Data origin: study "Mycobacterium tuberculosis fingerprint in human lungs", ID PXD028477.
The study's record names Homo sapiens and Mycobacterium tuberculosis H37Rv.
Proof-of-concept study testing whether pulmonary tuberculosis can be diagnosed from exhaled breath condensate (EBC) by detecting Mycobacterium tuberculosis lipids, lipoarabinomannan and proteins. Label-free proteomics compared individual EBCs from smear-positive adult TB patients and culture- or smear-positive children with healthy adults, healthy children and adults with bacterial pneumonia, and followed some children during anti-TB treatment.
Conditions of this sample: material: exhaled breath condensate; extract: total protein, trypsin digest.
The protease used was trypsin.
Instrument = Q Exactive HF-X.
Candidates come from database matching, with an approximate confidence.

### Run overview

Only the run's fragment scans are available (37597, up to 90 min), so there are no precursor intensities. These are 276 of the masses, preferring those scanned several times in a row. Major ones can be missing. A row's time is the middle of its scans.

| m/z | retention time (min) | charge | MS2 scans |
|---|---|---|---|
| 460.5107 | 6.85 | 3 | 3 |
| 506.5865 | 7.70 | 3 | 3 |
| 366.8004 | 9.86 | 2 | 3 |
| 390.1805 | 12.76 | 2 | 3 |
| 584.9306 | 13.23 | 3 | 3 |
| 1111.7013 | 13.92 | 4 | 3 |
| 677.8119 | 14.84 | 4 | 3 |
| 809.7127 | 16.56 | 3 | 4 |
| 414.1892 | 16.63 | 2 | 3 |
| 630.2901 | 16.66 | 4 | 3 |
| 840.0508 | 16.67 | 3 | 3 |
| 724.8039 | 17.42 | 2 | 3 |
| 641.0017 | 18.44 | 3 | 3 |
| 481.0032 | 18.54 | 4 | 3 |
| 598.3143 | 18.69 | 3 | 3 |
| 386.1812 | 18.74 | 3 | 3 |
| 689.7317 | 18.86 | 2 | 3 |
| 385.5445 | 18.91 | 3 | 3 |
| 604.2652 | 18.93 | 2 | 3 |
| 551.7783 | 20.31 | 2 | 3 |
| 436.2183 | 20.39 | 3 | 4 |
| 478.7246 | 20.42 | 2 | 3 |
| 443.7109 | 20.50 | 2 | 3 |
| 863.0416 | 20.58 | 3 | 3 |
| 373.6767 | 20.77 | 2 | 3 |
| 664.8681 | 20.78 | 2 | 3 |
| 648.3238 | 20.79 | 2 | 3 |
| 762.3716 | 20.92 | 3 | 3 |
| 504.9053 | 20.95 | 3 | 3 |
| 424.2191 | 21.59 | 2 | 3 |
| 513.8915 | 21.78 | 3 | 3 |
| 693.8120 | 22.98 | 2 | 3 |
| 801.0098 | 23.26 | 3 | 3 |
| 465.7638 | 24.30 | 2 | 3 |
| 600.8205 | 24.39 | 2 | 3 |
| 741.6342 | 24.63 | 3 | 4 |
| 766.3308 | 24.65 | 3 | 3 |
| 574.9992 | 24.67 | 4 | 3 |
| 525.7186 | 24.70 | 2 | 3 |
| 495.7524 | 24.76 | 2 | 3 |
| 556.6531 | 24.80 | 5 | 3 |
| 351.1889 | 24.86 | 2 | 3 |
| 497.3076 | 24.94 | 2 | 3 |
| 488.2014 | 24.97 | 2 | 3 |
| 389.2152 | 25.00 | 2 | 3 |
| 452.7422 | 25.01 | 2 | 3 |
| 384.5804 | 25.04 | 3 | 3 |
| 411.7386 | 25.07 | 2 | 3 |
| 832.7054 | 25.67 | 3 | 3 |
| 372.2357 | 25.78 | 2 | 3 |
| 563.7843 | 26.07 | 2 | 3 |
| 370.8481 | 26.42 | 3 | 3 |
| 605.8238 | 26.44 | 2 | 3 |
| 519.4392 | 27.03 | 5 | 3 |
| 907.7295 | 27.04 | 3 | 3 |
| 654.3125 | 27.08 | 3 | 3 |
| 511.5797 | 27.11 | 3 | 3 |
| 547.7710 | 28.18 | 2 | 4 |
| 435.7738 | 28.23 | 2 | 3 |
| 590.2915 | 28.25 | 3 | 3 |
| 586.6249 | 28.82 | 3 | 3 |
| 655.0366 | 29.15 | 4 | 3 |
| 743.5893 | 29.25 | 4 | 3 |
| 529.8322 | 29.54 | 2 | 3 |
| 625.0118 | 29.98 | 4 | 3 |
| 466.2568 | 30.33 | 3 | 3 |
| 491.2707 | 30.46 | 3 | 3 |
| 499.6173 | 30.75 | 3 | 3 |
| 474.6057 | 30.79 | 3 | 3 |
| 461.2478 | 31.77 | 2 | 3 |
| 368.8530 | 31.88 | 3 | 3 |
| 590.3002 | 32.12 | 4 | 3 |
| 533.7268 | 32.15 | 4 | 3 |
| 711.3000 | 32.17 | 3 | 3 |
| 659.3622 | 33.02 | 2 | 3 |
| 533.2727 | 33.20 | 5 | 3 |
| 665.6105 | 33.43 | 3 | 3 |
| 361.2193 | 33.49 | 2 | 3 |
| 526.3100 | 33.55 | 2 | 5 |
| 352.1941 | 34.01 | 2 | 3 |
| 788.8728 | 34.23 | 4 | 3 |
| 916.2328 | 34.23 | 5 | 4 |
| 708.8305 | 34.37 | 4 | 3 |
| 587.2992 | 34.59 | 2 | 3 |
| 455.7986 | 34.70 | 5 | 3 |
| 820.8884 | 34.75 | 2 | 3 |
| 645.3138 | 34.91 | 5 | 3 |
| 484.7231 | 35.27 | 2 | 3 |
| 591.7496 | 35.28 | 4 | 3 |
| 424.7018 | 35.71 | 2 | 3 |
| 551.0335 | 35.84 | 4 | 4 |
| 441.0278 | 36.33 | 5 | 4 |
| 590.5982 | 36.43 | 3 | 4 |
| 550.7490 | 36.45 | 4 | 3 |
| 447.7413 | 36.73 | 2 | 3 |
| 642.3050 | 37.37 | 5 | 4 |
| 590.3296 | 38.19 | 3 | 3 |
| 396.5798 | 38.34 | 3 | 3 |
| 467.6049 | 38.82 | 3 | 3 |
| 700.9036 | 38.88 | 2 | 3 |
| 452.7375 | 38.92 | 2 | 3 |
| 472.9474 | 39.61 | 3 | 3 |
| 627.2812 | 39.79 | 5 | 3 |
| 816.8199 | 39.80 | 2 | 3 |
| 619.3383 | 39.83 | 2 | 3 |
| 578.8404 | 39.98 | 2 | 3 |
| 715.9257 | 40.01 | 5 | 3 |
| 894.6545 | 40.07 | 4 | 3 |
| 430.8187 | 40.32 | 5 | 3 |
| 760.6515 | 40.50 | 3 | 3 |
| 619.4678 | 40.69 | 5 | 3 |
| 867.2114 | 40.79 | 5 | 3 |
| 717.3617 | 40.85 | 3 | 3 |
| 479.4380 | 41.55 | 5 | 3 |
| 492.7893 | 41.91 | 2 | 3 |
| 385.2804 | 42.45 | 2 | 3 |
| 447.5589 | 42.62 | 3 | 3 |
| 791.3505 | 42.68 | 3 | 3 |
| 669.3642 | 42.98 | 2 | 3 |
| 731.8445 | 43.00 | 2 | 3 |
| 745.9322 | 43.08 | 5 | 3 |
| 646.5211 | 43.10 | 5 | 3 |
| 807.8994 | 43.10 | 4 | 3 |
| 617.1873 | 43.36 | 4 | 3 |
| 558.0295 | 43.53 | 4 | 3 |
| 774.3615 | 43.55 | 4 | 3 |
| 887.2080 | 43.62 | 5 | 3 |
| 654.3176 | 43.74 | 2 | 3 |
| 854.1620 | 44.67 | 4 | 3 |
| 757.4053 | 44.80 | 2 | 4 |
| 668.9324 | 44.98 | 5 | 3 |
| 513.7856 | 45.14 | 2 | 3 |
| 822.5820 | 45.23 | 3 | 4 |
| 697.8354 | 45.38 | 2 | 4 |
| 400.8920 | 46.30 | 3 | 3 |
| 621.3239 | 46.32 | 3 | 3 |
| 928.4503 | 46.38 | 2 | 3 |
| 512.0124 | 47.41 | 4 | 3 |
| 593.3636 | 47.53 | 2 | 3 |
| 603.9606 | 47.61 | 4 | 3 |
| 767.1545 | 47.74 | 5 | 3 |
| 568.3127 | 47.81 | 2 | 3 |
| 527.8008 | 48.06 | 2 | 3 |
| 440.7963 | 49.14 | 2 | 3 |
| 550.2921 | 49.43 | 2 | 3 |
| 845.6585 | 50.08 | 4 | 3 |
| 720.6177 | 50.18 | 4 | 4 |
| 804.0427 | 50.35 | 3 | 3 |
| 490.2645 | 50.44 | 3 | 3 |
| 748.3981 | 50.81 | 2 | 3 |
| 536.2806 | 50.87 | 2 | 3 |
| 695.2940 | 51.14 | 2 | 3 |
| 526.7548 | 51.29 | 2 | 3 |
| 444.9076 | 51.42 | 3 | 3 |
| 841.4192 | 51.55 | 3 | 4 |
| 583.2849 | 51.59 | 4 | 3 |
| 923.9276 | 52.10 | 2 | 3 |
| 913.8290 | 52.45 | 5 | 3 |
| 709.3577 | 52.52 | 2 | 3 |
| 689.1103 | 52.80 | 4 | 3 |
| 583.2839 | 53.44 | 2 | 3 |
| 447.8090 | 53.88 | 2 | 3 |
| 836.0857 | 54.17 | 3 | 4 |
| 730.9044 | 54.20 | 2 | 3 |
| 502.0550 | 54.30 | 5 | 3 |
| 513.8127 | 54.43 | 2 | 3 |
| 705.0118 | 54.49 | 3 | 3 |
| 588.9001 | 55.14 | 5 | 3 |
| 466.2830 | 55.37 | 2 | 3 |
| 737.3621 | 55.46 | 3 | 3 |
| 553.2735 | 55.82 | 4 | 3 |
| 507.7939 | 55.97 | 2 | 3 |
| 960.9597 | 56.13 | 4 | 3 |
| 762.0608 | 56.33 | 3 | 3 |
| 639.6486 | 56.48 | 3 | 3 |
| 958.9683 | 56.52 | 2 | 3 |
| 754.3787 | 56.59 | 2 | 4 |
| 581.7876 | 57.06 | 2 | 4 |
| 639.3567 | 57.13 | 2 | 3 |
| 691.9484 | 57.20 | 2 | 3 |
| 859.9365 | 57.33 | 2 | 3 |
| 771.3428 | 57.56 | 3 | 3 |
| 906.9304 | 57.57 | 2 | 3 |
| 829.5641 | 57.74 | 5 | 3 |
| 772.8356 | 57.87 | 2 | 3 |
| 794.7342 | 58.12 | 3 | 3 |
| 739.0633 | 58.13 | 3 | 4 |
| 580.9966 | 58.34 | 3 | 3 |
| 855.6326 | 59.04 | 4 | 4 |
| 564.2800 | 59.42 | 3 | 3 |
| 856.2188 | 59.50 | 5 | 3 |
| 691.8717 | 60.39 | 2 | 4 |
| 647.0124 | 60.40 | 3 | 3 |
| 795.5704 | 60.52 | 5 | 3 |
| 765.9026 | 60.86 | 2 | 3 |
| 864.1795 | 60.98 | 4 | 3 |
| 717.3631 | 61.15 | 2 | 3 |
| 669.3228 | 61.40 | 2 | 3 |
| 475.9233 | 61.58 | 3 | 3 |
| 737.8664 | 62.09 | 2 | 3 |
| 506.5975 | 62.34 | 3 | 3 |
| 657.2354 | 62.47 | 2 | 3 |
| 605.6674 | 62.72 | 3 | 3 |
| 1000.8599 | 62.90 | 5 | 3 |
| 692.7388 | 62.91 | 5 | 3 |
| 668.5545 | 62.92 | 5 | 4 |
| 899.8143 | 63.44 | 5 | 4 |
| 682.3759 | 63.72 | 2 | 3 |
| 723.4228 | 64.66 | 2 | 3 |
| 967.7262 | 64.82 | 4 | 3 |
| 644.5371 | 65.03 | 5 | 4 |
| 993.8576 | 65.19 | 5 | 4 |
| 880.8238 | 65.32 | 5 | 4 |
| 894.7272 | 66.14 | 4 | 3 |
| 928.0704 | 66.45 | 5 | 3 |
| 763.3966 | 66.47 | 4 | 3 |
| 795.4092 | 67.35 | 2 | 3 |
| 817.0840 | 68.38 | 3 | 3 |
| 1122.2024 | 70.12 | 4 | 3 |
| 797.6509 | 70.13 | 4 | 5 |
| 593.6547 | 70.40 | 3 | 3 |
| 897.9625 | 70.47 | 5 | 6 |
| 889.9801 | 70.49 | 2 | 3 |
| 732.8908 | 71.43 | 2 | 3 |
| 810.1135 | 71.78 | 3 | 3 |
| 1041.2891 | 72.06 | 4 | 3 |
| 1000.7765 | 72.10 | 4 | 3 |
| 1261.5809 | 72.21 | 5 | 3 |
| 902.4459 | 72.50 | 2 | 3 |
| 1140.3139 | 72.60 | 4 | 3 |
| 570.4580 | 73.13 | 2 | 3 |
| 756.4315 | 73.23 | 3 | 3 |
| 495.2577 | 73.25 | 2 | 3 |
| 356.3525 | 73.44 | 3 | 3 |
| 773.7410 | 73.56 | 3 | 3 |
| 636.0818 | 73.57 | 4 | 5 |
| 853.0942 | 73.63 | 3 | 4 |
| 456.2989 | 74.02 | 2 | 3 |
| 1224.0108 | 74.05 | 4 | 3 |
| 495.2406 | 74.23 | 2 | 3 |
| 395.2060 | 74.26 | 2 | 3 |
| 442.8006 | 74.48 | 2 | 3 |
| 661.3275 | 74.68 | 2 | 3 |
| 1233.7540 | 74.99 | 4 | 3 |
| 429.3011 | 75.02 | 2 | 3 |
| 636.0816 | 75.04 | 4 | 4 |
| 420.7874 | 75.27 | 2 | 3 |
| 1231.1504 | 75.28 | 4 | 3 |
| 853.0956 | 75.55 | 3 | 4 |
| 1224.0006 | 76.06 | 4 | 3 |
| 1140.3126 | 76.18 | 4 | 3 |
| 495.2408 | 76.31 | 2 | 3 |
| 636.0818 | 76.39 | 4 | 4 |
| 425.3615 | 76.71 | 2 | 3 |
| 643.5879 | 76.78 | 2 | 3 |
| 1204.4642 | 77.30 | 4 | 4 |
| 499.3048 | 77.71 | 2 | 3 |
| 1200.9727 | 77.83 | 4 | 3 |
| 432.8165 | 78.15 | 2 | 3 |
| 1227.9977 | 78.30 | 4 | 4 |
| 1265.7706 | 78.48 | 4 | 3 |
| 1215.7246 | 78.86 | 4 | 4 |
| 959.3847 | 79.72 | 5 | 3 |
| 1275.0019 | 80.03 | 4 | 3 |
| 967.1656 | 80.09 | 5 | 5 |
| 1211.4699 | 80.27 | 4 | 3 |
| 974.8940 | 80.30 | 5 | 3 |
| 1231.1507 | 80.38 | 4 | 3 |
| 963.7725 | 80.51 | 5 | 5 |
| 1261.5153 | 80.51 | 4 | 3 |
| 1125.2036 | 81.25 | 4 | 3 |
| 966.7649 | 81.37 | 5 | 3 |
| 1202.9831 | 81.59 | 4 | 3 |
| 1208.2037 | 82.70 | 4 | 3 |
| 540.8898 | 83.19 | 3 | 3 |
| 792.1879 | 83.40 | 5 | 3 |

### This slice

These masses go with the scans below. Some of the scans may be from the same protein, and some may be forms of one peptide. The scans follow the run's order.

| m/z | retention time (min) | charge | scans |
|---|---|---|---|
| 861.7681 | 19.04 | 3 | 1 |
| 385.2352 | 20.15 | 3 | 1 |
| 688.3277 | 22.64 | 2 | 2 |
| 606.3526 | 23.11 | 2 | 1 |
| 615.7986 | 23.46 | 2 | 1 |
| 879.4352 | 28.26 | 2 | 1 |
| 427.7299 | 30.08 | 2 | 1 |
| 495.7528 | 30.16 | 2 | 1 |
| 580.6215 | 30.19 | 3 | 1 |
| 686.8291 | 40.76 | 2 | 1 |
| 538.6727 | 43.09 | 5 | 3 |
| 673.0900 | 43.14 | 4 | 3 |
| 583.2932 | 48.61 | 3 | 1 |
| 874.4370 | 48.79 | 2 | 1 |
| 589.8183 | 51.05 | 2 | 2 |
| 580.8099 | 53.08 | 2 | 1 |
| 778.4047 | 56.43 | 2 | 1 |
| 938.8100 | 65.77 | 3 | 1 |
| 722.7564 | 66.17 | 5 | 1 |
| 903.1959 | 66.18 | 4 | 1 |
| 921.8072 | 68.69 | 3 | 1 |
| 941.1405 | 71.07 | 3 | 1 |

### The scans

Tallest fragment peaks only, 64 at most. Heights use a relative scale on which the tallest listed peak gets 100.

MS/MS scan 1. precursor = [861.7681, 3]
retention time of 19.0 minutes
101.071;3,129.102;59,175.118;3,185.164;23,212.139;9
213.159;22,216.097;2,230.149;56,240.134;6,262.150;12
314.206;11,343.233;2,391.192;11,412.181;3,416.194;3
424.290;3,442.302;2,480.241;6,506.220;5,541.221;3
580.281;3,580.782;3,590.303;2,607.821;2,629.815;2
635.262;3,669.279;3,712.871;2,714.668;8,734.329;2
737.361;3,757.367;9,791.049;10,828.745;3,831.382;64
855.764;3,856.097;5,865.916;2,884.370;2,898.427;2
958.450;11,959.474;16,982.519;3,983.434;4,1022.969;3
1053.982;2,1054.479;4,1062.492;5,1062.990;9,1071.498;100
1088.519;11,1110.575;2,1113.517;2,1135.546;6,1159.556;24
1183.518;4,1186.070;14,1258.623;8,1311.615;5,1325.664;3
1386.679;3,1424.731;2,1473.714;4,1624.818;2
Fragment annotation:
m/z 175.118: y1
m/z 262.150: y2
m/z 391.192: y3
m/z 506.220: y4
m/z 635.262: y5
m/z 734.329: y6
m/z 831.382: y7
m/z 416.194: y7++
m/z 959.474: y8
m/z 480.241: y8++
m/z 1088.519: y9
m/z 1159.556: y10
m/z 580.281: y10++
m/z 1258.623: y11
m/z 629.815: y11++
m/z 1386.679: y12
m/z 1473.714: y13
m/z 737.361: y13++
m/z 865.916: y15++
m/z 958.450: y17++
m/z 1022.969: y18++
m/z 1071.498: y19++
m/z 1135.546: y20++
m/z 757.367: y20+++
m/z 1186.070: y21++
m/z 791.049: y21+++
m/z 828.745: y22+++
m/z 213.159: b2
m/z 314.206: b3
m/z 442.302: b4
m/z 982.519: b9
m/z 1110.575: b10
m/z 1325.664: b12
m/z 1424.731: b13
m/z 712.871: b13++
m/z 1624.818: b15
m/z 1062.492: y19-H2O++
m/z 1062.990: y19-NH3++
m/z 424.290: b4-H2O
m/z 590.303: b11-H2O++
m/z 185.164: a2
m/z 855.764: precursor-H2O+++
m/z 856.097: precursor-NH3+++
m/z 212.139: int TK-H2O
m/z 216.097: int QS
m/z 230.149: int TK
m/z 343.233: int ITK
m/z 412.181: int PEGQ
m/z 541.221: int PEGQE
m/z 669.279: int PEGQEQ
m/z 101.071: Q immonium
m/z 580.782: y10++ 13C
Best match: VITKPEGQEQSQVAEKPVEDESR [high, 99%]

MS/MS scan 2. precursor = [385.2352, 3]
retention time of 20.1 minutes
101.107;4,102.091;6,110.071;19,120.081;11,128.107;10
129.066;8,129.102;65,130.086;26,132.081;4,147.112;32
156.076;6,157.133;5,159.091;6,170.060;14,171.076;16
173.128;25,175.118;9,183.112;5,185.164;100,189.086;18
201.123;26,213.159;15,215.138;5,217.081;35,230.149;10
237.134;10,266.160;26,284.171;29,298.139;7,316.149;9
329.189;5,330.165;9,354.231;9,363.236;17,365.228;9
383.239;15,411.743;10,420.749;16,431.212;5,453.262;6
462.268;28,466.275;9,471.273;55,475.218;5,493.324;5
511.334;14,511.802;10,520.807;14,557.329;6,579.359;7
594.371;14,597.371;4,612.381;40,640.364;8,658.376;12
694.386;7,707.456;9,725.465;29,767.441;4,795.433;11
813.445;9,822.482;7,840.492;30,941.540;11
Fragment annotation:
m/z 147.112: y1
m/z 284.171: y2
m/z 383.239: y3
m/z 511.334: y4
m/z 612.381: y5
m/z 725.465: y6
m/z 363.236: y6++
m/z 840.492: y7
m/z 420.749: y7++
m/z 941.540: y8
m/z 471.273: y8++
m/z 520.807: y9++
m/z 213.159: b2
m/z 129.102: y1-H2O
m/z 130.086: y1-NH3
m/z 266.160: y2-H2O
m/z 365.228: y3-H2O
m/z 493.324: y4-H2O
m/z 594.371: y5-H2O
m/z 707.456: y6-H2O
m/z 354.231: y6-H2O++
m/z 822.482: y7-H2O
m/z 411.743: y7-H2O++
m/z 462.268: y8-H2O++
m/z 511.802: y9-H2O++
m/z 185.164: a2
m/z 173.128: int VT-CO
m/z 183.112: int VT-H2O
m/z 189.086: int TD-CO
m/z 201.123: int VT
m/z 215.138: int LT
m/z 217.081: int TD
m/z 230.149: int TK
m/z 237.134: int VH
m/z 298.139: int VTD-H2O
m/z 316.149: int VTD
m/z 330.165: int TDL
m/z 431.212: int TDLT
m/z 466.275: int TKVH
m/z 101.107: K immonium
m/z 110.071: H immonium
Best match: LVTDLTKVHK [high, 99%]

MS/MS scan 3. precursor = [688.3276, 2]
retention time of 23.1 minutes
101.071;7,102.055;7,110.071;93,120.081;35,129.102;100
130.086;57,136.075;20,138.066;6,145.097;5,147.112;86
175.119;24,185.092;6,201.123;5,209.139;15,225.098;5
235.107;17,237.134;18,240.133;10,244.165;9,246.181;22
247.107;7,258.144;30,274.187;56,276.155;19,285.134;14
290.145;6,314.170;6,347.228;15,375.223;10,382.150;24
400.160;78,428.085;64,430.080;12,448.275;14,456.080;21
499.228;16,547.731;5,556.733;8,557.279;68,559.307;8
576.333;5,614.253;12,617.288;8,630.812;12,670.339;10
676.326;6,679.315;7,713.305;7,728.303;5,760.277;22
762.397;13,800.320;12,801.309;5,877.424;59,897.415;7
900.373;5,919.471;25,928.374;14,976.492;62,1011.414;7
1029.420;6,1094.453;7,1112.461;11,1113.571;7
Fragment annotation:
m/z 147.112: y1
m/z 246.181: y2
m/z 347.228: y3
m/z 448.275: y4
m/z 576.333: y5
m/z 762.397: y6
m/z 877.424: y7
m/z 976.492: y8
m/z 557.279: y9++
m/z 630.812: y10++
m/z 400.160: b3
m/z 499.228: b4
m/z 614.253: b5
m/z 800.320: b6
m/z 928.374: b7
m/z 1029.420: b8
m/z 129.102: y1-H2O
m/z 130.086: y1-NH3
m/z 559.307: y5-NH3
m/z 382.150: b3-H2O
m/z 1011.414: b8-H2O
m/z 1112.461: b9-H2O
m/z 556.733: b9-H2O++
m/z 235.107: a2
m/z 679.315: precursor-H2O++
m/z 201.123: int TV
m/z 209.139: int HV-CO
m/z 237.134: int HV
m/z 285.134: int FH
m/z 101.071: Q immonium
m/z 110.071: H immonium
m/z 120.081: F immonium
Best match: DFHVDE[Carbamidomethyl]QTTVK [medium, 75%]

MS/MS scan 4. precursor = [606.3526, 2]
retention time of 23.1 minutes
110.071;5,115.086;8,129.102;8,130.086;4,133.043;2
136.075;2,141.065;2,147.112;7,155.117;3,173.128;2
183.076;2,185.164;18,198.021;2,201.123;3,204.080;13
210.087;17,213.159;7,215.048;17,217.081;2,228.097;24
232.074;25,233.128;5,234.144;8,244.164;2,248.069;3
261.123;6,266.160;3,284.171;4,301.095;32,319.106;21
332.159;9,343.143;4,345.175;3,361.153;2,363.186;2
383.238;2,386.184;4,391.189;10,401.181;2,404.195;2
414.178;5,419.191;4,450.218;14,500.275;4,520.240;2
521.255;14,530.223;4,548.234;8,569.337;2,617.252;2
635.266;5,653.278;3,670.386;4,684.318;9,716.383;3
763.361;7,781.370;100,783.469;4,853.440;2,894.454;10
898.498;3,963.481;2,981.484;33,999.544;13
Fragment annotation:
m/z 147.112: y1
m/z 284.171: y2
m/z 383.238: y3
m/z 569.337: y4
m/z 670.386: y5
m/z 783.469: y6
m/z 898.498: y7
m/z 999.544: y8
m/z 500.275: y8++
m/z 213.159: b2
m/z 129.102: y1-H2O
m/z 130.086: y1-NH3
m/z 266.160: y2-H2O
m/z 185.164: a2
m/z 110.071: H immonium
Best match: LVTDLTK[Carboxymethyl]VHK [low, 40%]

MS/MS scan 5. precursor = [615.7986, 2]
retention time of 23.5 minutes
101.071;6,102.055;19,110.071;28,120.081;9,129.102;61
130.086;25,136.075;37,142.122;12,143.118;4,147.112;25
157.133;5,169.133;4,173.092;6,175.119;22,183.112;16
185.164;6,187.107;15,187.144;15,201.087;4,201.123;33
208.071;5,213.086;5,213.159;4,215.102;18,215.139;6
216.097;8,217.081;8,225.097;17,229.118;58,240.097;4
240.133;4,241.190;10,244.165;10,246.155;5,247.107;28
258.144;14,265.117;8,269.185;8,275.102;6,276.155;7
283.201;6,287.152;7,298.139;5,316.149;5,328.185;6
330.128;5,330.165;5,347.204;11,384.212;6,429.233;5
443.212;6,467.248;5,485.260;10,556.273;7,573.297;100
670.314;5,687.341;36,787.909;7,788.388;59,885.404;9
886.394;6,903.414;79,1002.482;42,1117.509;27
Fragment annotation:
m/z 175.119: y1
m/z 246.155: y2
m/z 347.204: y3
m/z 573.297: y5
m/z 287.152: y5++
m/z 687.341: y6
m/z 788.388: y7
m/z 903.414: y8
m/z 1002.482: y9
m/z 1117.509: y10
m/z 229.118: b2
m/z 328.185: b3
m/z 443.212: b4
m/z 556.273: y5-NH3
m/z 670.314: y6-NH3
m/z 885.404: y8-H2O
m/z 886.394: y8-NH3
m/z 201.123: a2
m/z 173.092: int TA
m/z 187.107: int DV-CO
m/z 215.102: int DV
m/z 216.097: int TN
m/z 217.081: int DT
m/z 298.139: int VDT-H2O
m/z 316.149: int VDT
m/z 330.128: int DVD
m/z 102.055: E immonium
Best match: LDVDTNPETAR [high, 99%]

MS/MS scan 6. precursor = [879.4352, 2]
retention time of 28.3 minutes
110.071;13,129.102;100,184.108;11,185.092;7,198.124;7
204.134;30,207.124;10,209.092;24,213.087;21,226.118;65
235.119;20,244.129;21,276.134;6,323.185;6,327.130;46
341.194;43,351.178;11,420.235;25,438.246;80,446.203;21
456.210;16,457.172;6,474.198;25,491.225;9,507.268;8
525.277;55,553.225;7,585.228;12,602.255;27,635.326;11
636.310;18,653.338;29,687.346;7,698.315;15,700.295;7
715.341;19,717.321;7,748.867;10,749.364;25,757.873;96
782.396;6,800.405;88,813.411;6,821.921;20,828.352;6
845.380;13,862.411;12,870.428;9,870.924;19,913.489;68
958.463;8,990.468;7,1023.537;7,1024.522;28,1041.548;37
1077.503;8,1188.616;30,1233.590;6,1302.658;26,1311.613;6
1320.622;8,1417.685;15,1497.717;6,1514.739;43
Fragment annotation:
m/z 204.134: y2
m/z 341.194: y3
m/z 438.246: y4
m/z 525.277: y5
m/z 653.338: y6
m/z 800.405: y7
m/z 913.489: y8
m/z 1041.548: y9
m/z 1188.616: y10
m/z 1302.658: y11
m/z 1514.739: y13
m/z 757.873: y13++
m/z 821.921: y14++
m/z 244.129: b2
m/z 456.210: b4
m/z 717.321: b6
m/z 845.380: b7
m/z 958.463: b8
m/z 1233.590: b10
m/z 1320.622: b11
m/z 1417.685: b12
m/z 129.102: y1-H2O
m/z 323.185: y3-H2O
m/z 420.235: y4-H2O
m/z 507.268: y5-H2O
m/z 635.326: y6-H2O
m/z 636.310: y6-NH3
m/z 782.396: y7-H2O
m/z 1023.537: y9-H2O
m/z 1024.522: y9-NH3
m/z 1497.717: y13-NH3
m/z 748.867: y13-H2O++
m/z 749.364: y13-NH3++
m/z 813.411: y14-NH3++
m/z 226.118: b2-H2O
m/z 553.225: b5-NH3
m/z 700.295: b6-NH3
m/z 828.352: b7-NH3
m/z 870.428: precursor-H2O++
m/z 870.924: precursor-NH3++
m/z 185.092: int SP
m/z 207.124: int PH-CO
m/z 213.087: int PD
m/z 235.119: int PH
m/z 276.134: int FQ
m/z 327.130: int PDN
m/z 474.198: int PDNF
m/z 602.255: int PDNFQ
m/z 715.341: int PDNFQL
m/z 110.071: H immonium
Best match: DKPDNFQLFQSPHGK [high, 99%]

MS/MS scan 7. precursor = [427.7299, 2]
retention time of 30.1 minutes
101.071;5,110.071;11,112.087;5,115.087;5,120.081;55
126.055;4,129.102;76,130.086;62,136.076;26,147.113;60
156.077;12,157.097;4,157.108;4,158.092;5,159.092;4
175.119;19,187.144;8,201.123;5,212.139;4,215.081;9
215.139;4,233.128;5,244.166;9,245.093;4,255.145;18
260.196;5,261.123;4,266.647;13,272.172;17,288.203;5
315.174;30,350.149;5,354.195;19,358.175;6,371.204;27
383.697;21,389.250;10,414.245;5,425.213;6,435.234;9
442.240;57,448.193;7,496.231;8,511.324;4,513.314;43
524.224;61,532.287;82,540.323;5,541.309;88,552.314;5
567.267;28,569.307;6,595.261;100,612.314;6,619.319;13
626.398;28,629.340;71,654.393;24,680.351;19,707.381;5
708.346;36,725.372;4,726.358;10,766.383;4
Fragment annotation:
m/z 147.113: y1
m/z 260.196: y2
m/z 726.358: y6
m/z 524.224: b4
m/z 595.261: b5
m/z 708.346: b6
m/z 129.102: y1-H2O
m/z 130.086: y1-NH3
m/z 212.139: a2
m/z 496.231: a4
m/z 567.267: a5
m/z 680.351: a6
m/z 110.071: H immonium
Best match: KE[Dehydrated]HM[Oxidation]ALK [very low, 35%] or KE[Dehydrated]HM[Oxidation]AIK [very low, 35%]
I/L variants: identical fragment masses.

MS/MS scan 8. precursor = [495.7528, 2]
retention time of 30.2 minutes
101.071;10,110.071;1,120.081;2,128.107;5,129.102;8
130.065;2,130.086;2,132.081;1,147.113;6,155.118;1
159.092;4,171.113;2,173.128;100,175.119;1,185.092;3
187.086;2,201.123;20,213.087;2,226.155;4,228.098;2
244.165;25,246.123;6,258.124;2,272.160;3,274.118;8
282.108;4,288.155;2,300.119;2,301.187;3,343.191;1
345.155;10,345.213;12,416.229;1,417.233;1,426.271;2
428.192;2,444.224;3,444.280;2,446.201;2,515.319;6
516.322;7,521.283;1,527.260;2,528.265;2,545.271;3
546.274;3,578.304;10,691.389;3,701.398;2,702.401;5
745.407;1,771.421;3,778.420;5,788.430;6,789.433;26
Fragment annotation:
m/z 175.119: y1
m/z 521.283: y4
m/z 578.304: y5
m/z 691.389: y6
m/z 778.420: y7
m/z 213.087: b2
m/z 300.119: b3
m/z 282.108: b3-H2O
m/z 185.092: a2
m/z 101.071: Q immonium
m/z 120.081: F immonium
Best match: DPSLGAQFR [fairly high, 90%]
Probably mixed in: TVSWAVTPK (2+, m/z 494.78): y1 147.113, b2 201.123, y2 244.165, b3 288.155, y3 345.213, y4 444.280, y5 515.319, b5 545.271, y6 701.398, y7 788.430

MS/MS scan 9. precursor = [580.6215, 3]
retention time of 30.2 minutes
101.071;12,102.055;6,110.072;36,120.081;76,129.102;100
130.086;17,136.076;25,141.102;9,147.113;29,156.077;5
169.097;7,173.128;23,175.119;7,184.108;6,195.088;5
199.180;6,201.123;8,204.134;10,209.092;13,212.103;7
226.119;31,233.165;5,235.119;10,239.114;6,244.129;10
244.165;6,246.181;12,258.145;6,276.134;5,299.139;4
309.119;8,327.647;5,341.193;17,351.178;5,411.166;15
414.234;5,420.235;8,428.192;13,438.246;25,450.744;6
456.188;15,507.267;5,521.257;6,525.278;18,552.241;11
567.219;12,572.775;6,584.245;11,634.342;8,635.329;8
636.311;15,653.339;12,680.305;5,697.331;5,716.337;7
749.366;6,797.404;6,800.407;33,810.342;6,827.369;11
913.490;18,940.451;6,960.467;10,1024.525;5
Against scan 6, this peptide measures about 18.01 Da lighter. Recurring here: scan 6's y2, y3, y4, y5, y6, y7 and y8. Moved by the same mass: that scan's b2 to 226.119, b7 to 827.369, b8 to 940.451.
Fragment annotation:
m/z 147.113: y1
m/z 204.134: y2
m/z 341.193: y3
m/z 438.246: y4
m/z 525.278: y5
m/z 653.339: y6
m/z 800.407: y7
m/z 913.490: y8
m/z 226.119: b2
m/z 552.241: b5
m/z 827.369: b7
m/z 940.451: b8
m/z 129.102: y1-H2O
m/z 130.086: y1-NH3
m/z 420.235: y4-H2O
m/z 507.267: y5-H2O
m/z 635.329: y6-H2O
m/z 636.311: y6-NH3
m/z 1024.525: y9-NH3
m/z 749.366: y13-NH3++
m/z 209.092: b2-NH3
m/z 810.342: b7-NH3
m/z 195.088: int HG
m/z 235.119: int PH
m/z 276.134: int FQ
m/z 101.071: Q immonium
m/z 110.072: H immonium
m/z 120.081: F immonium
Best match: D[Dehydrated]KPDNFQLFQSPHGK [low, 60%] or DKPD[Dehydrated]NFQLFQSPHGK [very low, 30%]
Too few site-determining ions to place the modification firmly.

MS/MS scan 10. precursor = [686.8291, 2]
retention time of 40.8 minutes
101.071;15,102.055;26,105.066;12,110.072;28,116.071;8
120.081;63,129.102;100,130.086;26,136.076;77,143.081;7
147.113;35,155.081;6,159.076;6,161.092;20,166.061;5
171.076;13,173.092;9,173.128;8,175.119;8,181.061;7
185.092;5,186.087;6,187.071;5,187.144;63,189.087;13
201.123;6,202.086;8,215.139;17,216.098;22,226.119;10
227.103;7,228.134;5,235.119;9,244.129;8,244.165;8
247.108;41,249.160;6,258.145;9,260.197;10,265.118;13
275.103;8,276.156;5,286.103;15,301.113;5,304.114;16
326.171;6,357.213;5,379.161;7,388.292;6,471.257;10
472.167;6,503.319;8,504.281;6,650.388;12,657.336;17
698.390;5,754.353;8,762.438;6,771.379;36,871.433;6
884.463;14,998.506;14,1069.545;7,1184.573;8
Fragment annotation:
m/z 147.113: y1
m/z 260.197: y2
m/z 357.213: y3
m/z 471.257: y4
m/z 657.336: y5
m/z 771.379: y6
m/z 884.463: y7
m/z 998.506: y8
m/z 1069.545: y9
m/z 1184.573: y10
m/z 189.087: b2
m/z 304.114: b3
m/z 129.102: y1-H2O
m/z 130.086: y1-NH3
m/z 754.353: y6-NH3
m/z 171.076: b2-H2O
m/z 286.103: b3-H2O
m/z 472.167: b5-NH3
m/z 161.092: a2
m/z 301.113: int DAN
Best match: TSDANINWNN[Ammonia-loss]LK [low, 55%] or TSDANINWN[Ammonia-loss]NLK [very low, 15%]
Too few site-determining ions to place the modification firmly.

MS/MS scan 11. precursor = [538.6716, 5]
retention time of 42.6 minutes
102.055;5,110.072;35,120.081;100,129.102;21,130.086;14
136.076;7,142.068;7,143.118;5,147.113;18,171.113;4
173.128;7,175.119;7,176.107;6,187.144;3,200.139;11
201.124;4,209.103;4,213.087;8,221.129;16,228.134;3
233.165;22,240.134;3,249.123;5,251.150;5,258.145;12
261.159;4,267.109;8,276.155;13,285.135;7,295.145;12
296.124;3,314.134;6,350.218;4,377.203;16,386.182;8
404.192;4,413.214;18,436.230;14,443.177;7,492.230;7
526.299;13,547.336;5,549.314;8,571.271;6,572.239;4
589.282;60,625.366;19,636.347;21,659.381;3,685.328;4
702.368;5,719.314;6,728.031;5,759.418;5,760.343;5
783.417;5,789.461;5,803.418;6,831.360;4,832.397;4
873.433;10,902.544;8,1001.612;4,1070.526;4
Fragment annotation:
m/z 147.113: y1
m/z 276.155: y2
m/z 625.366: y11++
m/z 783.417: y14++
m/z 589.282: b5
m/z 295.145: b5++
m/z 129.102: y1-H2O
m/z 130.086: y1-NH3
m/z 258.145: y2-H2O
m/z 571.271: b5-H2O
m/z 572.239: b5-NH3
m/z 171.113: a2
m/z 102.055: E immonium
Best match: TPM[Oxidation]RSSSSWSGC[Carbamidomethyl]VLLVPPPKNDEK via the M+1 peak [very low, 25%] or PDDFHMRATVGTGTFGRVQLVQEK [very low, 10%] or TPMRSSSSW[Oxidation]SGC[Carbamidomethyl]VLLVPPPKNDEK via the M+1 peak [very low, 5%]

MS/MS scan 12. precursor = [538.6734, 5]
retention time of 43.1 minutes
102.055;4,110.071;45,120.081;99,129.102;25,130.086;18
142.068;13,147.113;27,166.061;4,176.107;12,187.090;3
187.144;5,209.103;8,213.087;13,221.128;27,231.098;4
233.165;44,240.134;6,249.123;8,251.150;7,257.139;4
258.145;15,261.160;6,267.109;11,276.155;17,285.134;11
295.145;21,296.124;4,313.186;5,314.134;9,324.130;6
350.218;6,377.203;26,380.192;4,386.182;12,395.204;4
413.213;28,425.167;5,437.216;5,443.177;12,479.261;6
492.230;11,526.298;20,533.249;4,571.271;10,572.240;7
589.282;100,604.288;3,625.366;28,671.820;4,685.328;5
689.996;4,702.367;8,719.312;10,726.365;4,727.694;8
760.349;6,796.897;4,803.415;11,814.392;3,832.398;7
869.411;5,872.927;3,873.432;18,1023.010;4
Fragment annotation: no ion series assigned
Best match: unknown

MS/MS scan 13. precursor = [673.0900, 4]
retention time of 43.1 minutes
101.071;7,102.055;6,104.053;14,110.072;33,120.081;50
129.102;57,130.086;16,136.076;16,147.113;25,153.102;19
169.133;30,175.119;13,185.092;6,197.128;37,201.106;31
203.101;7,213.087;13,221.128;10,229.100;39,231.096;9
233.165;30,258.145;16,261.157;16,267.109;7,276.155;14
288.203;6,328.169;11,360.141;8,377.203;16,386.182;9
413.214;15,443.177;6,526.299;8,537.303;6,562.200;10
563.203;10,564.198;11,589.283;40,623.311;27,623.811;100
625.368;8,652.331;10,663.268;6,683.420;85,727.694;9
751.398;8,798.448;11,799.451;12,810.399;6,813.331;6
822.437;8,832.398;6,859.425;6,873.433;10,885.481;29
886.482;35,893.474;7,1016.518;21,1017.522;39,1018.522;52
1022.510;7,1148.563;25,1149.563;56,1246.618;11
Fragment annotation:
m/z 147.113: y1
m/z 276.155: y2
m/z 625.368: y11++
m/z 623.311: y22++++
m/z 589.283: b5
m/z 1149.563: b21++
m/z 129.102: y1-H2O
m/z 130.086: y1-NH3
m/z 258.145: y2-H2O
m/z 810.399: y7-NH3
m/z 102.055: E immonium
m/z 104.053: M immonium
Best match: TPM[Oxidation]RSSSSWSGC[Carbamidomethyl]VLLVPPPKNDEK via the M+1 peak [very low, 35%] or TPMRSSSSW[Oxidation]SGC[Carbamidomethyl]VLLVPPPKNDEK via the M+1 peak [very low, 10%]
Too few site-determining ions to place the modification firmly.

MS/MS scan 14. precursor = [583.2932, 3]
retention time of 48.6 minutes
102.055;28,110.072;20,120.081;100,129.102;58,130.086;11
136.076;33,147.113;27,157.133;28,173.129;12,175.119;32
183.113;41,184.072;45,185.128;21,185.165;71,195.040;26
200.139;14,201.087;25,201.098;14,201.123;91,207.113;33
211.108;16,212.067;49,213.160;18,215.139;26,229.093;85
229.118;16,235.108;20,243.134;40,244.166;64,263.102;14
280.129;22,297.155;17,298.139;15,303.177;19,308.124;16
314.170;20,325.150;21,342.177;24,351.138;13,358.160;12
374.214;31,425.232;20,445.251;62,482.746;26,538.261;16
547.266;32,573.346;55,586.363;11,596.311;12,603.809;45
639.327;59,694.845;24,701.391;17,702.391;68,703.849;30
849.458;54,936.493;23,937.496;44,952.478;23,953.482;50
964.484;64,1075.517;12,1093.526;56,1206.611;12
Fragment annotation:
m/z 175.119: y1
m/z 303.177: y3
m/z 374.214: y4
m/z 445.251: y5
m/z 573.346: y6
m/z 702.391: y7
m/z 849.458: y8
m/z 425.232: y8++
m/z 964.484: y9
m/z 482.746: y9++
m/z 1093.526: y10
m/z 547.266: y10++
m/z 1206.611: y11
m/z 603.809: y11++
m/z 639.327: y12++
m/z 703.849: y13++
m/z 229.093: b2
m/z 342.177: b3
m/z 1075.517: y10-H2O
m/z 538.261: y10-H2O++
m/z 694.845: y13-H2O++
m/z 212.067: b2-NH3
m/z 325.150: b3-NH3
m/z 201.098: a2
m/z 157.133: int AL-CO
m/z 185.128: int AL
m/z 200.139: int KA
m/z 201.087: int EA
m/z 215.139: int LE-CO
m/z 235.108: int DF-CO
m/z 243.134: int LE
m/z 263.102: int DF
m/z 314.170: int LEA
m/z 358.160: int LED
m/z 102.055: E immonium
m/z 120.081: F immonium
Best match: NNLEALEDFEKAAGAR [high, 99%]

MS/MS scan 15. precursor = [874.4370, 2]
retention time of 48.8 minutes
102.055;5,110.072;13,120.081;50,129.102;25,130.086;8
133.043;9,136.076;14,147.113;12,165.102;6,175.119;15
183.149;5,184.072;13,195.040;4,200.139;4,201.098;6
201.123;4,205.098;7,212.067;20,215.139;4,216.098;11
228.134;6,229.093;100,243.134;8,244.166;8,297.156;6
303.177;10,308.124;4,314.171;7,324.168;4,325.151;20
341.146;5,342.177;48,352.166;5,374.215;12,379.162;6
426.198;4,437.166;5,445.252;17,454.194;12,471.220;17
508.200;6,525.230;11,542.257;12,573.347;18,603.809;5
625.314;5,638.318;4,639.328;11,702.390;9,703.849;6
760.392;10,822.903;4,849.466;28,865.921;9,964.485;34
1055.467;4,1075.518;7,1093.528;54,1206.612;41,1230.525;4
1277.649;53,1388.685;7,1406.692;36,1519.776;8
Same neutral mass as scan 14, at another charge and at about the same time. Recurring here: scan 14's y7, y8, y9, y10, y11, y11++, y12++ and y13++.
Fragment annotation:
m/z 175.119: y1
m/z 303.177: y3
m/z 374.215: y4
m/z 445.252: y5
m/z 573.347: y6
m/z 702.390: y7
m/z 849.466: y8
m/z 964.485: y9
m/z 1093.528: y10
m/z 1206.612: y11
m/z 603.809: y11++
m/z 1277.649: y12
m/z 639.328: y12++
m/z 1406.692: y13
m/z 703.849: y13++
m/z 1519.776: y14
m/z 760.392: y14++
m/z 229.093: b2
m/z 342.177: b3
m/z 471.220: b4
m/z 542.257: b5
m/z 1075.518: y10-H2O
m/z 1388.685: y13-H2O
m/z 212.067: b2-NH3
m/z 324.168: b3-H2O
m/z 325.151: b3-NH3
m/z 454.194: b4-NH3
m/z 525.230: b5-NH3
m/z 638.318: b6-NH3
m/z 201.098: a2
m/z 865.921: precursor-NH3++
m/z 200.139: int KA
m/z 215.139: int LE-CO
m/z 228.134: int NL
m/z 243.134: int LE
m/z 314.171: int LEA
m/z 102.055: E immonium
m/z 120.081: F immonium
Best match: NNLEALEDFEKAAGAR [high, 99%]

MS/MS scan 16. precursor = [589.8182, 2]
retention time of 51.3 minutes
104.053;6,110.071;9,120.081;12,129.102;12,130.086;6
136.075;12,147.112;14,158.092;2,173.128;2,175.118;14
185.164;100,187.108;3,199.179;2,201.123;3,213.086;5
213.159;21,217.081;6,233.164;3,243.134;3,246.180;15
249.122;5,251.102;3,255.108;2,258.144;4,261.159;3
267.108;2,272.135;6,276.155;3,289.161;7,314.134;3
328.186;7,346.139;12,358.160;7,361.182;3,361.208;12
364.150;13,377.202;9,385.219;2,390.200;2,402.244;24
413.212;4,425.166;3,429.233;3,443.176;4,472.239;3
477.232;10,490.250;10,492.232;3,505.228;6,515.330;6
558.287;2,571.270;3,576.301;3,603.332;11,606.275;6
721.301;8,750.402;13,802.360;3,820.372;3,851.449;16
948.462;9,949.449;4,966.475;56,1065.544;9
Fragment annotation:
m/z 147.112: y1
m/z 246.180: y2
m/z 361.208: y3
m/z 490.250: y4
m/z 603.332: y5
m/z 750.402: y6
m/z 851.449: y7
m/z 966.475: y8
m/z 1065.544: y9
m/z 213.159: b2
m/z 328.186: b3
m/z 429.233: b4
m/z 576.301: b5
m/z 129.102: y1-H2O
m/z 130.086: y1-NH3
m/z 472.239: y4-H2O
m/z 948.462: y8-H2O
m/z 949.449: y8-NH3
m/z 558.287: b5-H2O
m/z 185.164: a2
m/z 217.081: int DT
m/z 233.164: int FL-CO
m/z 243.134: int LE
m/z 249.122: int TF
m/z 261.159: int FL
m/z 346.139: int DTF-H2O
m/z 358.160: int LED
m/z 364.150: int DTF
m/z 390.200: int FLE
m/z 477.232: int DTFL
m/z 505.228: int FLED
m/z 120.081: F immonium
Best match: LVDTFLEDVK [high, 99%]

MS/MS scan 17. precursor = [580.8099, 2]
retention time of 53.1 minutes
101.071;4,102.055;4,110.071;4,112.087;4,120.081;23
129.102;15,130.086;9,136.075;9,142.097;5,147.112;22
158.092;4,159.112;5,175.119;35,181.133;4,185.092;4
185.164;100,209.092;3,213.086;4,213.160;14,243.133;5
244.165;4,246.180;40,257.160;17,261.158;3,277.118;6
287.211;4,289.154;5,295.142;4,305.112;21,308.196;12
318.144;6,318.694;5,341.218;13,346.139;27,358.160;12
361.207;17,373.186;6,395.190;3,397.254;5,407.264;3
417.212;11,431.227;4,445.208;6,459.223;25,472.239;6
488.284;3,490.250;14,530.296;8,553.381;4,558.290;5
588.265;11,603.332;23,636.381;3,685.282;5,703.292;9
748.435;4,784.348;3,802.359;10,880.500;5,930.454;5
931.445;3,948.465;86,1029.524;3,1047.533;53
Against scan 16, this peptide measures about 18.02 Da lighter. The peaks in common include that scan's b2, y1, y2, y3, y4 and y5. Shifted by that mass: that scan's b5 to 558.290, y8 to 948.465, y9 to 1047.533.
Fragment annotation:
m/z 147.112: y1
m/z 246.180: y2
m/z 361.207: y3
m/z 490.250: y4
m/z 603.332: y5
m/z 948.465: y8
m/z 1047.533: y9
m/z 213.160: b2
m/z 558.290: b5
m/z 129.102: y1-H2O
m/z 130.086: y1-NH3
m/z 472.239: y4-H2O
m/z 930.454: y8-H2O
m/z 931.445: y8-NH3
m/z 1029.524: y9-H2O
m/z 185.164: a2
m/z 530.296: a5
m/z 243.133: int LE
m/z 261.158: int FL
m/z 346.139: int D[Dehydrated]TF
m/z 358.160: int LED
m/z 445.208: int VD[Dehydrated]TF
m/z 459.223: int D[Dehydrated]TFL
m/z 102.055: E immonium
m/z 120.081: F immonium
Best match: LVD[Dehydrated]TFLEDVK [low, 50%] or LVDT[Dehydrated]FLEDVK [low, 40%]
Too few site-determining ions to place the modification firmly.

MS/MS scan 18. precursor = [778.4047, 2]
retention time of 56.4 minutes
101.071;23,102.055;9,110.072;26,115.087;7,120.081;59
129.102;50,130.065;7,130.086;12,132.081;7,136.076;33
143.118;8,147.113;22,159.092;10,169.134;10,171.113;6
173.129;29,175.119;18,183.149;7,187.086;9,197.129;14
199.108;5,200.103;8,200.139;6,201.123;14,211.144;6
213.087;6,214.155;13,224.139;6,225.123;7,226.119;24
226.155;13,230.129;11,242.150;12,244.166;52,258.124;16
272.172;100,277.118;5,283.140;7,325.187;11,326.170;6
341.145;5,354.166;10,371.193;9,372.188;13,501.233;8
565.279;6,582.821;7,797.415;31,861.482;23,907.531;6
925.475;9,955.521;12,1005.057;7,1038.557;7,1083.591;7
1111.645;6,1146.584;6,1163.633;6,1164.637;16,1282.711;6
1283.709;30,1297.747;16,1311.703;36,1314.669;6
Fragment annotation:
m/z 175.119: y1
m/z 272.172: y2
m/z 797.415: y7
m/z 925.475: y8
m/z 1038.557: y9
m/z 1314.669: y11
m/z 242.150: b2
m/z 371.193: b3
m/z 224.139: b2-H2O
m/z 225.123: b2-NH3
m/z 354.166: b3-NH3
m/z 501.233: b4-NH3
m/z 101.071: a1
m/z 214.155: a2
m/z 102.055: E immonium
m/z 120.081: F immonium
Best match: QLEFLQPLAEDPR [high, 99%]

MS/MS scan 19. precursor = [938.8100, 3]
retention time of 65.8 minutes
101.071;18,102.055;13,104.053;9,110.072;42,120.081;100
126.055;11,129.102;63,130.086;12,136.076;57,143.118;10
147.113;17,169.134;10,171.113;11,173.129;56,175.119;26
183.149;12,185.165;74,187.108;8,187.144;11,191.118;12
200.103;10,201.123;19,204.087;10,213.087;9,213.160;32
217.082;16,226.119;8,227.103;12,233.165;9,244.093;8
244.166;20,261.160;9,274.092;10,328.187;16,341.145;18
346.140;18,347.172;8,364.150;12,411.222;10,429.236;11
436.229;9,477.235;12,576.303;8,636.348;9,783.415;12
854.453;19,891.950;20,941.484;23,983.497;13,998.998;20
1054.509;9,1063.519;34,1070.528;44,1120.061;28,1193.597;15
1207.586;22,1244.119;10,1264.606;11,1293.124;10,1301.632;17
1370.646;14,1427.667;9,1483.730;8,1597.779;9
Compared with scan 16, the neutral mass is about 1635.79 Da heavier. Shared peaks include scan 16's b2, b3, b4 and b5.
Fragment annotation:
m/z 175.119: y1
m/z 436.229: y3
m/z 636.348: y5
m/z 783.415: y6
m/z 854.453: y7
m/z 983.497: y8
m/z 1070.528: y9
m/z 1207.586: y10
m/z 1370.646: y11
m/z 1483.730: y12
m/z 1597.779: y13
m/z 891.950: y14++
m/z 941.484: y15++
m/z 998.998: y16++
m/z 1063.519: y17++
m/z 1120.061: y18++
m/z 1193.597: y19++
m/z 1244.119: y20++
m/z 1301.632: y21++
m/z 213.160: b2
m/z 328.187: b3
m/z 429.236: b4
m/z 576.303: b5
m/z 1054.509: y17-H2O++
m/z 1293.124: y21-NH3++
m/z 411.222: b4-H2O
m/z 185.165: a2
m/z 173.129: int SI-CO
m/z 201.123: int SI
m/z 217.082: int DT
m/z 233.165: int FL-CO
m/z 261.160: int FL
m/z 346.140: int DTF-H2O
m/z 364.150: int DTF
m/z 477.235: int DTFL
m/z 102.055: E immonium
m/z 110.072: H immonium
m/z 120.081: F immonium
m/z 136.076: Y immonium
Best match: LVDTFLEDVK[Carbamidomethyl]NLYHSEAFSINFR [medium, 75%]

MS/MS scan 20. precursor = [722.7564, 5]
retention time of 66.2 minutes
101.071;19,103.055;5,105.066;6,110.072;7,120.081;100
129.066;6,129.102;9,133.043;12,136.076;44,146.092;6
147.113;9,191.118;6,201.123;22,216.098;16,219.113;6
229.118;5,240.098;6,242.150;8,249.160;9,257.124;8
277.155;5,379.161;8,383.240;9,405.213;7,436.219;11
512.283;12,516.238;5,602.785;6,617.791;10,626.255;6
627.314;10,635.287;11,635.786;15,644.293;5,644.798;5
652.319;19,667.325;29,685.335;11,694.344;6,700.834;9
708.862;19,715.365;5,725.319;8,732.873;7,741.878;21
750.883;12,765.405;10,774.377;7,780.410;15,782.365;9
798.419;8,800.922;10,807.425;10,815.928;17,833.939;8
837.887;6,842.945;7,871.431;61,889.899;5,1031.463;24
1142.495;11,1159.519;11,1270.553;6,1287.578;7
Fragment annotation:
m/z 147.113: y1
m/z 383.240: y3
m/z 512.283: y4
m/z 627.314: y5
m/z 774.377: y6
m/z 871.431: y7
m/z 436.219: y7++
m/z 1031.463: y8
m/z 516.238: y8++
m/z 1159.519: y9
m/z 1287.578: y10
m/z 644.293: y10++
m/z 700.834: y11++
m/z 782.365: y12++
m/z 229.118: b2
m/z 694.344: b11++
m/z 750.883: b12++
m/z 807.425: b13++
m/z 842.945: b14++
m/z 129.102: y1-H2O
m/z 1142.495: y9-NH3
m/z 1270.553: y10-NH3
m/z 635.287: y10-H2O++
m/z 635.786: y10-NH3++
m/z 837.887: y13-NH3++
m/z 685.335: b11-H2O++
m/z 741.878: b12-H2O++
m/z 798.419: b13-H2O++
m/z 833.939: b14-H2O++
m/z 201.123: a2
m/z 191.118: int AF-CO
m/z 216.098: int SQ
m/z 219.113: int AF
m/z 242.150: int LQ
m/z 249.160: int YL-CO
m/z 257.124: int QQ
m/z 277.155: int YL
m/z 379.161: int SQY
m/z 405.213: int QYL
m/z 626.255: int PFDEH
m/z 101.071: Q immonium
m/z 110.072: H immonium
m/z 120.081: F immonium
m/z 133.043: C(cam) immonium
m/z 136.076: Y immonium
m/z 644.798: y10++ 13C
Best match: DLGEEHFK[Hex]GLVLIAFSQYLQQC[Carbamidomethyl]PFDEHVK [medium, 65%]

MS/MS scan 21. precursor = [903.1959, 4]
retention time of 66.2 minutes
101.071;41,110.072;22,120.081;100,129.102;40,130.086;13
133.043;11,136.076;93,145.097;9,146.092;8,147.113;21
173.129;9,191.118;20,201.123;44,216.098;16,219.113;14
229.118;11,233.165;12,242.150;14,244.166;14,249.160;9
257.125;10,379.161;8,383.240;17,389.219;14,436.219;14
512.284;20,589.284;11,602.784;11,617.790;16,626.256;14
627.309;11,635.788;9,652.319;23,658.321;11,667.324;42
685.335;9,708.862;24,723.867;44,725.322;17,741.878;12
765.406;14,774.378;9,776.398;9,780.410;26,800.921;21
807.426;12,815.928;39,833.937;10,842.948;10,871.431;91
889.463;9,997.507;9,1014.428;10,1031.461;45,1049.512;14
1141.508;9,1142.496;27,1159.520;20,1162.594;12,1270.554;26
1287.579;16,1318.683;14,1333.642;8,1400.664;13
Fragment annotation:
m/z 147.113: y1
m/z 383.240: y3
m/z 512.284: y4
m/z 627.309: y5
m/z 774.378: y6
m/z 871.431: y7
m/z 436.219: y7++
m/z 1031.461: y8
m/z 1159.520: y9
m/z 1287.579: y10
m/z 1400.664: y11
m/z 229.118: b2
m/z 807.426: b13++
m/z 842.948: b14++
m/z 129.102: y1-H2O
m/z 130.086: y1-NH3
m/z 1014.428: y8-NH3
m/z 1141.508: y9-H2O
m/z 1142.496: y9-NH3
m/z 1270.554: y10-NH3
m/z 685.335: b11-H2O++
m/z 741.878: b12-H2O++
m/z 833.937: b14-H2O++
m/z 201.123: a2
m/z 191.118: int AF-CO
m/z 216.098: int SQ
m/z 219.113: int AF
m/z 242.150: int LQ
m/z 257.125: int QQ
m/z 379.161: int SQY
m/z 626.256: int PFDEH
m/z 725.322: int PFDEHV
m/z 101.071: Q immonium
m/z 110.072: H immonium
m/z 120.081: F immonium
m/z 133.043: C(cam) immonium
m/z 136.076: Y immonium
Best match: DLGEEHFK[Hex]GLVLIAFSQYLQQC[Carbamidomethyl]PFDEHVK [very low, 35%]

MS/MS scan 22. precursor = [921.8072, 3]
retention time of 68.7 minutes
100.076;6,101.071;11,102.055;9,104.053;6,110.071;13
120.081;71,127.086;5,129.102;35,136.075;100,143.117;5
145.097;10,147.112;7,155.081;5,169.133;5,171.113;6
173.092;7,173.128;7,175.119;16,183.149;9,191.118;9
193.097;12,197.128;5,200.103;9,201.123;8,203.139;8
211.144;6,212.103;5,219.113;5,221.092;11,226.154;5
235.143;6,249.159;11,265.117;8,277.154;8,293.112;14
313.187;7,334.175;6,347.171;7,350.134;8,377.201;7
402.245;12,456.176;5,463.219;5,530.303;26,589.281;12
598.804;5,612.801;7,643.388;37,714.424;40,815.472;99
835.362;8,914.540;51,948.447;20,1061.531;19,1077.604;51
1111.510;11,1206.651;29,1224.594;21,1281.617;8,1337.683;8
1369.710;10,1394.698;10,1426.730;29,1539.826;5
Fragment annotation:
m/z 175.119: y1
m/z 402.245: y3
m/z 530.303: y4
m/z 643.388: y5
m/z 714.424: y6
m/z 815.472: y7
m/z 914.540: y8
m/z 1077.604: y9
m/z 1206.651: y10
m/z 1369.710: y11
m/z 1426.730: y12
m/z 1539.826: y13
m/z 211.144: b2
m/z 948.447: b8
m/z 1061.531: b9
m/z 1224.594: b10
m/z 612.801: b10++
m/z 1337.683: b11
m/z 1394.698: b12
m/z 183.149: a2
m/z 143.117: int LG-CO
m/z 145.097: int TA-CO
m/z 155.081: int TA-H2O
m/z 171.113: int LG
m/z 173.092: int TA
m/z 173.128: int VT-CO
m/z 193.097: int GY-CO
m/z 201.123: int VT
m/z 221.092: int GY
m/z 249.159: int LY-CO
m/z 265.117: int YE-CO
m/z 277.154: int LY
m/z 293.112: int YE
m/z 313.187: int PSK
m/z 334.175: int YLG
m/z 350.134: int GYE
m/z 456.176: int YEY
m/z 463.219: int LGYE
m/z 101.071: Q immonium
m/z 102.055: E immonium
m/z 104.053: M immonium
m/z 120.081: F immonium
m/z 136.075: Y immonium
Best match: IPSKMDFELYLGYEYVTALQNLR [high, 99%]

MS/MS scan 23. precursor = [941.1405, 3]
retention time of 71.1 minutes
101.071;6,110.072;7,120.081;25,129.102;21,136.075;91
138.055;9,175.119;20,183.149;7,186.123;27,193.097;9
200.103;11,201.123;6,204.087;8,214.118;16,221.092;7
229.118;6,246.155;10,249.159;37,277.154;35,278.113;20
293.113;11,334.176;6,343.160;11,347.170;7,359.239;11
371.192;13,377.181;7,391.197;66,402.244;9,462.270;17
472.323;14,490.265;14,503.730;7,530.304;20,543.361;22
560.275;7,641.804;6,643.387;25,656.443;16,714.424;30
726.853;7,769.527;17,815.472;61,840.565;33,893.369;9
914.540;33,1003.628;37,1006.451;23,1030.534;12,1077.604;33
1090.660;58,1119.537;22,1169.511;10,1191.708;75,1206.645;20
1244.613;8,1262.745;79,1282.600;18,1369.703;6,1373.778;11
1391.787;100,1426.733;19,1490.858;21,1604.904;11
Against scan 22, the neutral mass is about 58.00 Da heavier. Recurring here: scan 22's y5, y6, y7, y8, y9, y10, y11 and y12. Moved by the same mass, divided by the ion's charge: that scan's b8 to 1006.451, b9 to 1119.537, b10 to 1282.600, b10++ to 641.804.
Fragment annotation:
m/z 175.119: y1
m/z 402.244: y3
m/z 530.304: y4
m/z 643.387: y5
m/z 714.424: y6
m/z 815.472: y7
m/z 914.540: y8
m/z 1077.604: y9
m/z 1206.645: y10
m/z 1369.703: y11
m/z 1426.733: y12
m/z 1006.451: b8
m/z 503.730: b8++
m/z 1119.537: b9
m/z 560.275: b9++
m/z 1282.600: b10
m/z 641.804: b10++
m/z 726.853: b12++
m/z 183.149: a2
m/z 334.176: int YLG
m/z 371.192: int PSK[Carboxymethyl]
m/z 101.071: Q immonium
m/z 120.081: F immonium
m/z 136.075: Y immonium
Best match: IPSK[Carboxymethyl]MDFELYLGYEYVTALQNLR [medium, 65%]

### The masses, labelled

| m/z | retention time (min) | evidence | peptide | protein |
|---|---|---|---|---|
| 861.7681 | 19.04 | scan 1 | VITKPEGQEQSQVAEKPVEDESR | - |
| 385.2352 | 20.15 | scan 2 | LVTDLTKVHK | - |
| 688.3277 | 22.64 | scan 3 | DFHVDE[Carbamidomethyl]QTTVK (uncertain) | - |
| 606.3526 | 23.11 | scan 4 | LVTDLTK[Carboxymethyl]VHK (only a guess) | - |
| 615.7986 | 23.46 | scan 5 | LDVDTNPETAR | trxA |
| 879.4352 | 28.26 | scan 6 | DKPDNFQLFQSPHGK | - |
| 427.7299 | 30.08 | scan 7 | KE[Dehydrated]HM[Oxidation]ALK (only a guess) | CHST3, if the peptide is right |
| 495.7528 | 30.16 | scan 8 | DPSLGAQFR | - |
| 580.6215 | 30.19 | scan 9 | D[Dehydrated]KPDNFQLFQSPHGK (site uncertain) | - |
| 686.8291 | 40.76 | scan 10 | TSDANINWNN[Ammonia-loss]LK (uncertain) | - |
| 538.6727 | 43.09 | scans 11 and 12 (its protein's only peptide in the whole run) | TPM[Oxidation]RSSSSWSGC[Carbamidomethyl]VLLVPPPKNDEK via the M+1 peak (only a guess) | Uncharacterized protein (A0A654ZHR6), if the peptide is right (rests on one peptide) |
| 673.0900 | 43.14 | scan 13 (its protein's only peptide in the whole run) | TPM[Oxidation]RSSSSWSGC[Carbamidomethyl]VLLVPPPKNDEK via the M+1 peak (only a guess) | Uncharacterized protein (A0A654ZHR6), if the peptide is right (rests on one peptide) |
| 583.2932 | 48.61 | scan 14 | NNLEALEDFEKAAGAR | LCN1 (or a close relative) |
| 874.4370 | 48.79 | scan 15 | NNLEALEDFEKAAGAR | LCN1 (or a close relative) |
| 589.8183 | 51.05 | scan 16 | LVDTFLEDVK | - |
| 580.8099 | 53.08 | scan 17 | LVD[Dehydrated]TFLEDVK (site uncertain) | - |
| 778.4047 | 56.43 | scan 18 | QLEFLQPLAEDPR | CHST3 |
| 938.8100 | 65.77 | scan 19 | LVDTFLEDVK[Carbamidomethyl]NLYHSEAFSINFR (uncertain) | - |
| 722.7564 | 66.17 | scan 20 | DLGEEHFK[Hex]GLVLIAFSQYLQQC[Carbamidomethyl]PFDEHVK (uncertain) | - |
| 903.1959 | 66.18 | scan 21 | DLGEEHFK[Hex]GLVLIAFSQYLQQC[Carbamidomethyl]PFDEHVK (only a guess) | - |
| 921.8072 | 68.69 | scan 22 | IPSKMDFELYLGYEYVTALQNLR | - |
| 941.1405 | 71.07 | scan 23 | IPSK[Carboxymethyl]MDFELYLGYEYVTALQNLR (uncertain) | - |